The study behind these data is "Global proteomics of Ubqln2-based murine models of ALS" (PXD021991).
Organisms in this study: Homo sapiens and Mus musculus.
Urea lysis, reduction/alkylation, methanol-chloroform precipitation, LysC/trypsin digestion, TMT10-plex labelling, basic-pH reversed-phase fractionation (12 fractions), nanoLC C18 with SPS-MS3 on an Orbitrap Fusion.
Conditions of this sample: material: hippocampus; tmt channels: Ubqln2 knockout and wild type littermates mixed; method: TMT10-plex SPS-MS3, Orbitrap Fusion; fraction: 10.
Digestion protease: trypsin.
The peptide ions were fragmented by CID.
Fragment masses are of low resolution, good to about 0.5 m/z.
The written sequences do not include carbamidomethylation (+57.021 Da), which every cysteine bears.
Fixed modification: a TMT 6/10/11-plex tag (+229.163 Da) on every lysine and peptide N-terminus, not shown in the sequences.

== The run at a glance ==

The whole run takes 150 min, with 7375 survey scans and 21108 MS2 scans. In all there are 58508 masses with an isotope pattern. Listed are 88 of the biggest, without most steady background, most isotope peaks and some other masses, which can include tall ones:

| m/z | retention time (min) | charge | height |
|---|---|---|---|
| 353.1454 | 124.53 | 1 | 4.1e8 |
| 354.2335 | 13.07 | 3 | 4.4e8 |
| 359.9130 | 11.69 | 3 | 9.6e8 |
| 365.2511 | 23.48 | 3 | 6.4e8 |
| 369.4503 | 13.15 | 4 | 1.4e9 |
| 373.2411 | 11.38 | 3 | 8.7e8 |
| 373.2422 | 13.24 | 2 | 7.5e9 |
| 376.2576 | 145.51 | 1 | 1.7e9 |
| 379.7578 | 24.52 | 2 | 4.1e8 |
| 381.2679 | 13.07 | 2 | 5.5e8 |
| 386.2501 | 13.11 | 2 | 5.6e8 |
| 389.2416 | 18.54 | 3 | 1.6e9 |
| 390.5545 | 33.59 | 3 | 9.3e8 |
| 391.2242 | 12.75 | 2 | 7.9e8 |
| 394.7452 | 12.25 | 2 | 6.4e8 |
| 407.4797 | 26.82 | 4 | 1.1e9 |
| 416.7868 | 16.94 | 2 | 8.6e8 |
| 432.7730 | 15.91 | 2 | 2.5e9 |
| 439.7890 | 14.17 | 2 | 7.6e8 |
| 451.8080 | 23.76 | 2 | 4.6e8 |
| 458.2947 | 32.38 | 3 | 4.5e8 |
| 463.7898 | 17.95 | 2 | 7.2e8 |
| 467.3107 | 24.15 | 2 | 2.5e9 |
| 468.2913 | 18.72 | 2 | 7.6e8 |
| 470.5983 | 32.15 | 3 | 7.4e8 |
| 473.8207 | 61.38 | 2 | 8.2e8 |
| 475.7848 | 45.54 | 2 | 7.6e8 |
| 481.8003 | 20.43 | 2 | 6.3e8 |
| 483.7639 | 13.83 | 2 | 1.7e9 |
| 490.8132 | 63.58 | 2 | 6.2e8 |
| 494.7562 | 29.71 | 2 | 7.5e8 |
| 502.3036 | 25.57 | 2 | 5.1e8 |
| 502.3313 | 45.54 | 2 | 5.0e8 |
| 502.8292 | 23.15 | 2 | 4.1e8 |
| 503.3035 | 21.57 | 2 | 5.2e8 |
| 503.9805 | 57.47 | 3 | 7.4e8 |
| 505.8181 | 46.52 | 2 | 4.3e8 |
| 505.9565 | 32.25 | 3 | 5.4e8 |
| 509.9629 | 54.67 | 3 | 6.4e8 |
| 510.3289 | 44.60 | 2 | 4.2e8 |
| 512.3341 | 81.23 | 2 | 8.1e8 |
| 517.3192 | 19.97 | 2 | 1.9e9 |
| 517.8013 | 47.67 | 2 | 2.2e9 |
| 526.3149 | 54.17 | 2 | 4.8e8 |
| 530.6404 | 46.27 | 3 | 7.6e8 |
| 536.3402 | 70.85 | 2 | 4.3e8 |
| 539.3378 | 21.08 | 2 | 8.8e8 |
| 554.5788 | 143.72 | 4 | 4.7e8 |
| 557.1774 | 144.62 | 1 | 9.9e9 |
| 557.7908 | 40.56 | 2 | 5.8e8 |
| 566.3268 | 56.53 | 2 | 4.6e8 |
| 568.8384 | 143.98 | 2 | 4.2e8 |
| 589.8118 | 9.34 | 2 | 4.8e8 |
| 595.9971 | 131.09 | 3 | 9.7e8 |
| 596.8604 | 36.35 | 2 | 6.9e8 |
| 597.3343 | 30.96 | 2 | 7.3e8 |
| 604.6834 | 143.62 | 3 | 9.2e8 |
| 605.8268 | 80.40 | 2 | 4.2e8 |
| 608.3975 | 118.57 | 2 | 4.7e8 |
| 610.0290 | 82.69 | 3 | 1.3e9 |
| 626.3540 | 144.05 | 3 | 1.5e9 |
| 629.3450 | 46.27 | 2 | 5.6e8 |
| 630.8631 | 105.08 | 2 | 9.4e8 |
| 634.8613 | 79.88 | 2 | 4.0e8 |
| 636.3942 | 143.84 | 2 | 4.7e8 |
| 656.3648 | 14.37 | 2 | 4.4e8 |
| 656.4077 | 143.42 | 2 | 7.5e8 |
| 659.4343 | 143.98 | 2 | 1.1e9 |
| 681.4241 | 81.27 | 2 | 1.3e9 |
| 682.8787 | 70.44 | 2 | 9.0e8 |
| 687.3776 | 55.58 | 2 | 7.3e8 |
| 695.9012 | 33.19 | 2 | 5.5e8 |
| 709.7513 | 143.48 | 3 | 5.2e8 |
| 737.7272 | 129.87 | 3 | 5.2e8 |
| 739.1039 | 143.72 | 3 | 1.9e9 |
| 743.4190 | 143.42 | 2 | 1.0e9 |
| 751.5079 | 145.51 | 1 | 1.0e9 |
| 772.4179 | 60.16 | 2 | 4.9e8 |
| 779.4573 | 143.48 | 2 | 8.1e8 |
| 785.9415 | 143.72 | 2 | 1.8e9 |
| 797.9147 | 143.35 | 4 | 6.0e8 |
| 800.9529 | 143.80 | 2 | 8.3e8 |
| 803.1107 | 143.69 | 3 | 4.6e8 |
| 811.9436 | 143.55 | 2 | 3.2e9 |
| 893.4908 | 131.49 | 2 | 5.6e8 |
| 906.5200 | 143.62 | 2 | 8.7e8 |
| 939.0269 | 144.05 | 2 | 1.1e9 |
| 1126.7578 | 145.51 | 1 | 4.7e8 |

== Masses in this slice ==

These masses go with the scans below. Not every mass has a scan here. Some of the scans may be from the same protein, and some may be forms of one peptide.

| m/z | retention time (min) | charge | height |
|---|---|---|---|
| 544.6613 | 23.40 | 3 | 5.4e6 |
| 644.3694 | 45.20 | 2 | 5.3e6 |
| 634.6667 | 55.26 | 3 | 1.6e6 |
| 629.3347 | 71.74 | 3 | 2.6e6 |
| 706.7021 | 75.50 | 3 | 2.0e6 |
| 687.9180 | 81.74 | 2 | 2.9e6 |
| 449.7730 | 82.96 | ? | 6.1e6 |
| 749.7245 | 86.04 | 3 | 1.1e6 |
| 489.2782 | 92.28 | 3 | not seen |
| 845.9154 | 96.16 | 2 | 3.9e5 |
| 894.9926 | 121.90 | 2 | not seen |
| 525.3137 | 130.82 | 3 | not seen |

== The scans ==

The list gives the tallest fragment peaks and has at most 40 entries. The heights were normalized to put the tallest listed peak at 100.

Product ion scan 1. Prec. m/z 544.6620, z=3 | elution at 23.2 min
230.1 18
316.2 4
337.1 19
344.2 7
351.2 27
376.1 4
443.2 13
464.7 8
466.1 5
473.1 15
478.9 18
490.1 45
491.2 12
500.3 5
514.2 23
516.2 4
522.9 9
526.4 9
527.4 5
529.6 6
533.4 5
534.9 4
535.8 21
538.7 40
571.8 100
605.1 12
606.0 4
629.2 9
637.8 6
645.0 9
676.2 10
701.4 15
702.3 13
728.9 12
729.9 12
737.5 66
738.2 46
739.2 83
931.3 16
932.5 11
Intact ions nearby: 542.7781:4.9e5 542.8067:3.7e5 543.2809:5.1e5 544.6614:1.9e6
Peptide: NKPSAADNK
How sure: very strong, 99%
Next best: -
Protein: Microtubule-associated protein 6 (Map6, Q7TSJ2)
Fragment annotation:
230.1 18 none
316.2 4 none
337.1 19 none
344.2 7 none
351.2 27 b2++
376.1 4 y1
443.2 13 b4++
464.7 8 none
466.1 5 y7++
473.1 15 y2-NH3
478.9 18 b5++
490.1 45 y2
491.2 12 y2 isotope
500.3 5 none
514.2 23 b6++
516.2 4 none
522.9 9 none
526.4 9 none
527.4 5 none
529.6 6 none
533.4 5 none
534.9 4 none
535.8 21 none
538.7 40 parent-H2O+++
571.8 100 b7++
605.1 12 y3
606.0 4 y3 isotope
629.2 9 b8++
637.8 6 none
645.0 9 y8++
676.2 10 y4
701.4 15 b2
702.3 13 none
728.9 12 none
729.9 12 none
737.5 66 none
738.2 46 none
739.2 83 none
931.3 16 y7
932.5 11 none

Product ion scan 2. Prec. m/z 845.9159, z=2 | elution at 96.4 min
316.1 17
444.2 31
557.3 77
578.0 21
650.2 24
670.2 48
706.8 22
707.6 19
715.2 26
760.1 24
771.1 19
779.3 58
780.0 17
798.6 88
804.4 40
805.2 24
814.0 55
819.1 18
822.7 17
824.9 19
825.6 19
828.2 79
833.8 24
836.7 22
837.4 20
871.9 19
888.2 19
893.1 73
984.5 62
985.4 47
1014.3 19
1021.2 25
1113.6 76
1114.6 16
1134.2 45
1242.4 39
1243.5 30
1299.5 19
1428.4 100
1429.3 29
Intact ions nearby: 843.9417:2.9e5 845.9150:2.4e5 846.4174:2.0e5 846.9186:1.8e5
Peptide: TLLLQGEEEGEED
How sure: very strong, 99%
Next best: -
Protein: Transcriptional activator protein Pur-alpha (Pura, P42669)
Fragment annotation:
316.1 17 none
444.2 31 b2
557.3 77 b3
578.0 21 y5
650.2 24 none
670.2 48 b4
706.8 22 none
707.6 19 none
715.2 26 none
760.1 24 none
771.1 19 none
779.3 58 none
780.0 17 none
798.6 88 b5
804.4 40 none
805.2 24 none
814.0 55 none
819.1 18 none
822.7 17 none
824.9 19 none
825.6 19 none
828.2 79 none
833.8 24 none
836.7 22 parent-H2O++
837.4 20 none
871.9 19 none
888.2 19 none
893.1 73 y8
984.5 62 b7
985.4 47 b7 isotope
1014.3 19 none
1021.2 25 y9
1113.6 76 b8
1114.6 16 b8 isotope
1134.2 45 y10
1242.4 39 b9
1243.5 30 b9 isotope
1299.5 19 b10
1428.4 100 b11
1429.3 29 b11 isotope

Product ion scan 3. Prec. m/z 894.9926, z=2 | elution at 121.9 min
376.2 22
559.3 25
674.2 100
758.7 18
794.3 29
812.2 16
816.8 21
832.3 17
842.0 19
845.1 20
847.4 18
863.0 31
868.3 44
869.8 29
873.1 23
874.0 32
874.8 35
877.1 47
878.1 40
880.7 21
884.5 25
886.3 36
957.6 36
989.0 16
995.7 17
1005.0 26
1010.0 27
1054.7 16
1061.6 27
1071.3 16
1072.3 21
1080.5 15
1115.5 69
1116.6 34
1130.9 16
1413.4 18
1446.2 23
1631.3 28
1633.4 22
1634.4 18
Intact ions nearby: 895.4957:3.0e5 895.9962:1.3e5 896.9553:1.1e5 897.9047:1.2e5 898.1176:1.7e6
Peptide: LSEDGTYTGFIK
How sure: strong, 90%
Next best: -
Protein: Ras association domain-containing protein 5 (Rassf5, Q5EBH1)
Fragment annotation:
376.2 22 y1
559.3 25 b3
674.2 100 b4
758.7 18 none
794.3 29 y5
812.2 16 none
816.8 21 none
832.3 17 b6
842.0 19 none
845.1 20 none
847.4 18 none
863.0 31 none
868.3 44 none
869.8 29 none
873.1 23 none
874.0 32 none
874.8 35 none
877.1 47 none
878.1 40 none
880.7 21 none
884.5 25 none
886.3 36 parent-H2O++
957.6 36 y6
989.0 16 none
995.7 17 none
1005.0 26 none
1010.0 27 none
1054.7 16 none
1061.6 27 none
1071.3 16 none
1072.3 21 none
1080.5 15 none
1115.5 69 y8
1116.6 34 y8 isotope
1130.9 16 none
1413.4 18 b11
1446.2 23 none
1631.3 28 none
1633.4 22 none
1634.4 18 none

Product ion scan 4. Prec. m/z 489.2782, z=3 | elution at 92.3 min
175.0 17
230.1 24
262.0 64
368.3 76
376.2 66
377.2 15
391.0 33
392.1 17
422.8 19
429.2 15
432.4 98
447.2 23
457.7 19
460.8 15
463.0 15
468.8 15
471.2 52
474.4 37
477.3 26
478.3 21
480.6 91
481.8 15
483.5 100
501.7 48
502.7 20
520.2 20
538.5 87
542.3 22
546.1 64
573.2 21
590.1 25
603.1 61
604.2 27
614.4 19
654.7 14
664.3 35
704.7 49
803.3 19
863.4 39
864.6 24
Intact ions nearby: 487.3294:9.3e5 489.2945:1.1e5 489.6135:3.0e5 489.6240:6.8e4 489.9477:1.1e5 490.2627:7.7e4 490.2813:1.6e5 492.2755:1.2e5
Peptide: ATVYAQLVESR
How sure: very strong, 98%
Next best: -
Protein: Protein arginine N-methyltransferase 7 (Prmt7, Q922X9)
Fragment annotation:
175.0 17 y1
230.1 24 none
262.0 64 y2
368.3 76 b5++
376.2 66 none
377.2 15 none
391.0 33 y3
392.1 17 none
422.8 19 none
429.2 15 none
432.4 98 b6++
447.2 23 none
457.7 19 none
460.8 15 none
463.0 15 none
468.8 15 none
471.2 52 none
474.4 37 none
477.3 26 none
478.3 21 none
480.6 91 none
481.8 15 none
483.5 100 none
501.7 48 none
502.7 20 none
520.2 20 none
538.5 87 b8++
542.3 22 none
546.1 64 none
573.2 21 none
590.1 25 none
603.1 61 b9++ or y5
604.2 27 none
614.4 19 none
654.7 14 none
664.3 35 b4
704.7 49 none
803.3 19 none
863.4 39 b6
864.6 24 none

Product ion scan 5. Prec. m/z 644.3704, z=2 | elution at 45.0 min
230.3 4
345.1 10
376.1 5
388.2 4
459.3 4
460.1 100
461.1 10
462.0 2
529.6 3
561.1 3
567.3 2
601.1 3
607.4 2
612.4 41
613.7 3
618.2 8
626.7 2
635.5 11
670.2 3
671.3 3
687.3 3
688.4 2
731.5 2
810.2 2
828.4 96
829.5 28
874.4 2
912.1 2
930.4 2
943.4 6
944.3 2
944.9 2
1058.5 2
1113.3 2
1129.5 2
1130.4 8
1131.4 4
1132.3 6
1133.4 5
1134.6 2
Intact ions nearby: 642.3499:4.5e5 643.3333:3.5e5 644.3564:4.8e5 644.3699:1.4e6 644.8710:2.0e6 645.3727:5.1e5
Peptide: DDPLGGQK
How sure: very strong, 99%
Next best: -
Protein: Cadherin-10 (Cdh10, P70408)
Fragment annotation:
230.3 4 none
345.1 10 b1
376.1 5 y1
388.2 4 none
459.3 4 none
460.1 100 b2
461.1 10 b2 isotope
462.0 2 none
529.6 3 none
561.1 3 y3
567.3 2 none
601.1 3 none
607.4 2 none
612.4 41 none
613.7 3 none
618.2 8 y4
626.7 2 none
635.5 11 parent-H2O++
670.2 3 b4
671.3 3 none
687.3 3 none
688.4 2 none
731.5 2 none
810.2 2 none
828.4 96 y6
829.5 28 y6 isotope
874.4 2 none
912.1 2 none
930.4 2 none
943.4 6 y7
944.3 2 y7 isotope
944.9 2 none
1058.5 2 none
1113.3 2 none
1129.5 2 none
1130.4 8 none
1131.4 4 none
1132.3 6 none
1133.4 5 none
1134.6 2 none

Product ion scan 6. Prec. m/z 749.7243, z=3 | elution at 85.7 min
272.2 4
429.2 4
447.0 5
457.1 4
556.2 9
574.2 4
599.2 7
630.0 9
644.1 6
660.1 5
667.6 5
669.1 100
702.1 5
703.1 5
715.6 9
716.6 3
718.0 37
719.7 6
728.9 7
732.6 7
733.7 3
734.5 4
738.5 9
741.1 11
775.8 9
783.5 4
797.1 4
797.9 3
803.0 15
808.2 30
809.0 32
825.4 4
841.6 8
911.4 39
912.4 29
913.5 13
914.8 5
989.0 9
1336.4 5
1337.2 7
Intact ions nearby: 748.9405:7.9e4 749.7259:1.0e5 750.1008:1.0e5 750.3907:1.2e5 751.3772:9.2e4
Peptide: AQLGPSQPPDLAQAQDEPR
How sure: strong, 90%
Next best: -
Protein: Transcriptional activator protein Pur-alpha (Pura, P42669)
Fragment annotation:
272.2 4 y2
429.2 4 b2
447.0 5 none
457.1 4 none
556.2 9 none
574.2 4 none
599.2 7 b4
630.0 9 none
644.1 6 y5
660.1 5 none
667.6 5 b11++
669.1 100 y12++
702.1 5 none
703.1 5 b12++
715.6 9 none
716.6 3 none
718.0 37 none
719.7 6 none
728.9 7 none
732.6 7 none
733.7 3 none
734.5 4 none
738.5 9 none
741.1 11 none
775.8 9 none
783.5 4 b6
797.1 4 none
797.9 3 none
803.0 15 none
808.2 30 none
809.0 32 none
825.4 4 none
841.6 8 none
911.4 39 b7
912.4 29 b7 isotope
913.5 13 none
914.8 5 b16-H2O++
989.0 9 none
1336.4 5 y12
1337.2 7 none

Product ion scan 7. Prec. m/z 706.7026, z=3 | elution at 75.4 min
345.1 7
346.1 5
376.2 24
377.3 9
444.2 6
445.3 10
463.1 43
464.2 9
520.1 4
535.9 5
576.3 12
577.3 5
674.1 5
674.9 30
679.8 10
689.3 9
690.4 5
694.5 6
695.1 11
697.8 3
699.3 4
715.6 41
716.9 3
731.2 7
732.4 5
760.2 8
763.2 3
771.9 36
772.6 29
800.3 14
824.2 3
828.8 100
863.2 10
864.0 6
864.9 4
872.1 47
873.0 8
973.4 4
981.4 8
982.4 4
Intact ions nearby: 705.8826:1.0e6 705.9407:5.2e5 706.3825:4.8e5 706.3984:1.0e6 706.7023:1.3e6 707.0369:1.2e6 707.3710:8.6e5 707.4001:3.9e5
Peptide: AEGEDPGCANQALISK
How sure: very strong, 99%
Next best: -
Protein: Rho GTPase-activating protein 23 (Arhgap23, Q69ZH9)
Fragment annotation:
345.1 7 y4++
346.1 5 none
376.2 24 y1
377.3 9 none
444.2 6 none
445.3 10 none
463.1 43 y2
464.2 9 y2 isotope
520.1 4 none
535.9 5 none
576.3 12 y3
577.3 5 y3 isotope
674.1 5 none
674.9 30 none
679.8 10 b11++
689.3 9 y4
690.4 5 y4 isotope
694.5 6 y11++
695.1 11 none
697.8 3 none
699.3 4 none
715.6 41 b12++
716.9 3 none
731.2 7 b5
732.4 5 none
760.2 8 none
763.2 3 none
771.9 36 b13++
772.6 29 none
800.3 14 a6
824.2 3 none
828.8 100 b14++
863.2 10 none
864.0 6 none
864.9 4 none
872.1 47 b15++
873.0 8 none
973.4 4 none
981.4 8 none
982.4 4 none

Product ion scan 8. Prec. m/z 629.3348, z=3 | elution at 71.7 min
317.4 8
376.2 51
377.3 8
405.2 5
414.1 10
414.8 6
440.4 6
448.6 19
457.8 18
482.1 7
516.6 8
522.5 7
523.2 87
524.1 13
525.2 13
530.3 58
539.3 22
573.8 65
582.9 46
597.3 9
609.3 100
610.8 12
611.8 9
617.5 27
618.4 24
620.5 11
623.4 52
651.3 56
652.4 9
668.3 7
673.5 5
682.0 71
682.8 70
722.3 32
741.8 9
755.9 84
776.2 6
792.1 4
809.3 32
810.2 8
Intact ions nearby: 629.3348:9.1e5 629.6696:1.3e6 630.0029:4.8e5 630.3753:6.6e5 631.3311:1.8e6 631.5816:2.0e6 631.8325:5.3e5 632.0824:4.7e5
Peptide: MVHETSYSAQFK
How sure: very strong, 99%
Next best: -
Protein: Microtubule-associated protein 6 (Map6, Q7TSJ2)
Fragment annotation:
317.4 8 none
376.2 51 y1
377.3 8 y1 isotope
405.2 5 none
414.1 10 b5++
414.8 6 none
440.4 6 none
448.6 19 b6-H2O++
457.8 18 b6++
482.1 7 none
516.6 8 none
522.5 7 none
523.2 87 y2
524.1 13 y2 isotope
525.2 13 none
530.3 58 y7++
539.3 22 b7++
573.8 65 b8-H2O++
582.9 46 b8++
597.3 9 b3
609.3 100 b9-H2O++
610.8 12 none
611.8 9 none
617.5 27 none
618.4 24 none
620.5 11 none
623.4 52 parent-H2O+++
651.3 56 y3
652.4 9 y3 isotope
668.3 7 none
673.5 5 none
682.0 71 b10++
682.8 70 none
722.3 32 y4
741.8 9 none
755.9 84 b11++
776.2 6 none
792.1 4 none
809.3 32 y5
810.2 8 y5 isotope

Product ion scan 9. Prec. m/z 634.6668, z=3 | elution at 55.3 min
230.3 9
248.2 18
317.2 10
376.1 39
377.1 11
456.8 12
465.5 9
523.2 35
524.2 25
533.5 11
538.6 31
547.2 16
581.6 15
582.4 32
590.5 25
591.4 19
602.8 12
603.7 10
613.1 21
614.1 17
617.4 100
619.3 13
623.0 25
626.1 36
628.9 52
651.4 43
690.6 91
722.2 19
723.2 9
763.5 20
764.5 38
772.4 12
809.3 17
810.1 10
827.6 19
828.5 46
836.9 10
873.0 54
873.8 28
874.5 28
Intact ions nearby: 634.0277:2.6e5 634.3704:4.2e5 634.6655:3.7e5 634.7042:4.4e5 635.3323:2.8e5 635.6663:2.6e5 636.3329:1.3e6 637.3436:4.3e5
Compared with scan 8, the neutral mass is about 16.00 Da heavier. Recurring here: that scan's y1, y2, y3, y4 and y5. Moved by the same mass, divided by the ion's charge: scan 8's b3 to 613.1, b6++ to 465.5, b7++ to 547.2, b8++ to 590.5.
Peptide: M(ox)VHETSYSAQFK
How sure: very strong, 99%
Next best: -
Protein: Microtubule-associated protein 6 (Map6, Q7TSJ2)
Fragment annotation:
230.3 9 none
248.2 18 none
317.2 10 none
376.1 39 y1
377.1 11 none
456.8 12 b6-H2O++
465.5 9 b6++
523.2 35 y2
524.2 25 none
533.5 11 none
538.6 31 none
547.2 16 b7++
581.6 15 b8-H2O++
582.4 32 none
590.5 25 b8++
591.4 19 none
602.8 12 none
603.7 10 none
613.1 21 b3
614.1 17 none
617.4 100 b9-H2O++
619.3 13 none
623.0 25 none
626.1 36 b9++
628.9 52 parent-H2O+++
651.4 43 y3
690.6 91 b10++
722.2 19 y4
723.2 9 y4 isotope
763.5 20 y11++ or b11++
764.5 38 none
772.4 12 none
809.3 17 y5
810.1 10 none
827.6 19 none
828.5 46 none
836.9 10 none
873.0 54 none
873.8 28 none
874.5 28 none

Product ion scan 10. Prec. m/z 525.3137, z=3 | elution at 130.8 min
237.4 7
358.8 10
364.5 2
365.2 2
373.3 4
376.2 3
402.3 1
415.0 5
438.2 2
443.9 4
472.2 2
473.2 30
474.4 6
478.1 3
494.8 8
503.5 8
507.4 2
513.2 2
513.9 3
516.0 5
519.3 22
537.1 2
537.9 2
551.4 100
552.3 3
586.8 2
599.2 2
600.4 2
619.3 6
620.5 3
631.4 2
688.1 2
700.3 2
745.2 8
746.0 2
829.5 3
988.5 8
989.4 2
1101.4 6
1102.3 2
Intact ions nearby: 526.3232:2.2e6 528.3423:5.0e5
Peptide: LLYPLGGQTNLR
How sure: very strong, 99%
Next best: -
Protein: Nucleoporin NUP188 (Nup188, Q6ZQH8)
Fragment annotation:
237.4 7 none
358.8 10 b4++
364.5 2 none
365.2 2 none
373.3 4 y7++
376.2 3 none
402.3 1 none
415.0 5 none
438.2 2 b2-H2O
443.9 4 b6++
472.2 2 none
473.2 30 none
474.4 6 none
478.1 3 y9++
494.8 8 none
503.5 8 y4
507.4 2 none
513.2 2 none
513.9 3 none
516.0 5 none
519.3 22 parent-H2O+++
537.1 2 none
537.9 2 none
551.4 100 none
552.3 3 none
586.8 2 b9++
599.2 2 none
600.4 2 none
619.3 6 b3
620.5 3 b3 isotope
631.4 2 none
688.1 2 y6
700.3 2 none
745.2 8 y7
746.0 2 y7 isotope
829.5 3 b5
988.5 8 none
989.4 2 none
1101.4 6 none
1102.3 2 none

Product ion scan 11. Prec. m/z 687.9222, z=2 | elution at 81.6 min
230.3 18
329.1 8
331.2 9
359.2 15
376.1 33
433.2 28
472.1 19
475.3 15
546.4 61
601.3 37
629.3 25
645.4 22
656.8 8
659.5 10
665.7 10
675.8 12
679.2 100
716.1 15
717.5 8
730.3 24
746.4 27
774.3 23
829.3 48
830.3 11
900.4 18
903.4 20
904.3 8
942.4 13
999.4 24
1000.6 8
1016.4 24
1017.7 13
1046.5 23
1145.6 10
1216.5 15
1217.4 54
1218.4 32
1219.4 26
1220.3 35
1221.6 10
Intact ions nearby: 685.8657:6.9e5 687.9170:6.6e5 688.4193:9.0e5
Peptide: VNGESIIGK
How sure: weak, 60%
Next best: VNGESLLGK (weak, 40%)
Protein: Rho GTPase-activating protein 23 (Arhgap23, Q69ZH9) (or a close relative)
Fragment annotation for the leading candidate:
230.3 18 none
329.1 8 b1
331.2 9 none
359.2 15 y1-NH3
376.1 33 y1
433.2 28 y2
472.1 19 a3
475.3 15 none
546.4 61 y3
601.3 37 a4
629.3 25 b4
645.4 22 none
656.8 8 none
659.5 10 y4
665.7 10 none
675.8 12 none
679.2 100 parent-H2O++
716.1 15 none
717.5 8 none
730.3 24 none
746.4 27 y5
774.3 23 none
829.3 48 b6
830.3 11 b6 isotope
900.4 18 none
903.4 20 none
904.3 8 none
942.4 13 b7
999.4 24 b8
1000.6 8 b8 isotope
1016.4 24 none
1017.7 13 none
1046.5 23 y8
1145.6 10 none
1216.5 15 none
1217.4 54 none
1218.4 32 none
1219.4 26 none
1220.3 35 none
1221.6 10 none

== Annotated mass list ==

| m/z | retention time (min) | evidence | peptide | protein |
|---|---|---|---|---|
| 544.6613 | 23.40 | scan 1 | NKPSAADNK | Map6 |
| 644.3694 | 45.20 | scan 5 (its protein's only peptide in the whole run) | DDPLGGQK | Cdh10 (rests on one peptide) |
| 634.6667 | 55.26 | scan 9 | M(ox)VHETSYSAQFK | Map6 |
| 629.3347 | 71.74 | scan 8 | MVHETSYSAQFK | Map6 |
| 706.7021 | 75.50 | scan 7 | AEGEDPGCANQALISK | Arhgap23 |
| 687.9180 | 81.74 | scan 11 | VNGESIIGK (I or L uncertain) | Arhgap23 (or a close relative) |
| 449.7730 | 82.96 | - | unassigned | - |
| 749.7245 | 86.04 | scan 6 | AQLGPSQPPDLAQAQDEPR | Pura |
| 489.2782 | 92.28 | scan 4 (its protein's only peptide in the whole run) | ATVYAQLVESR | Prmt7 (rests on one peptide) |
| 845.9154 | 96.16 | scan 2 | TLLLQGEEEGEED | Pura |
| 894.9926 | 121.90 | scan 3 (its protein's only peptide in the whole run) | LSEDGTYTGFIK | Rassf5 (rests on one peptide) |
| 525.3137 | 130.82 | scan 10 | LLYPLGGQTNLR | Nup188 |

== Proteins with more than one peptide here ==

- Scans 1, 8 and 9: 2 peptides of Microtubule-associated protein 6 (Map6, Q7TSJ2). These scans cover residues 459-470 and 474-482 of its 906 residues.
- Scans 2 and 6: 2 peptides of Transcriptional activator protein Pur-alpha (Pura, P42669). These scans cover residues 121-139 and 309-321 of its 321 residues.
- Scans 7 and 11: 2 peptides of Rho GTPase-activating protein 23 (Arhgap23, Q69ZH9). These scans cover residues 123-131 and 805-820 of its 1483 residues. 1 of the peptides could also come from a close relative.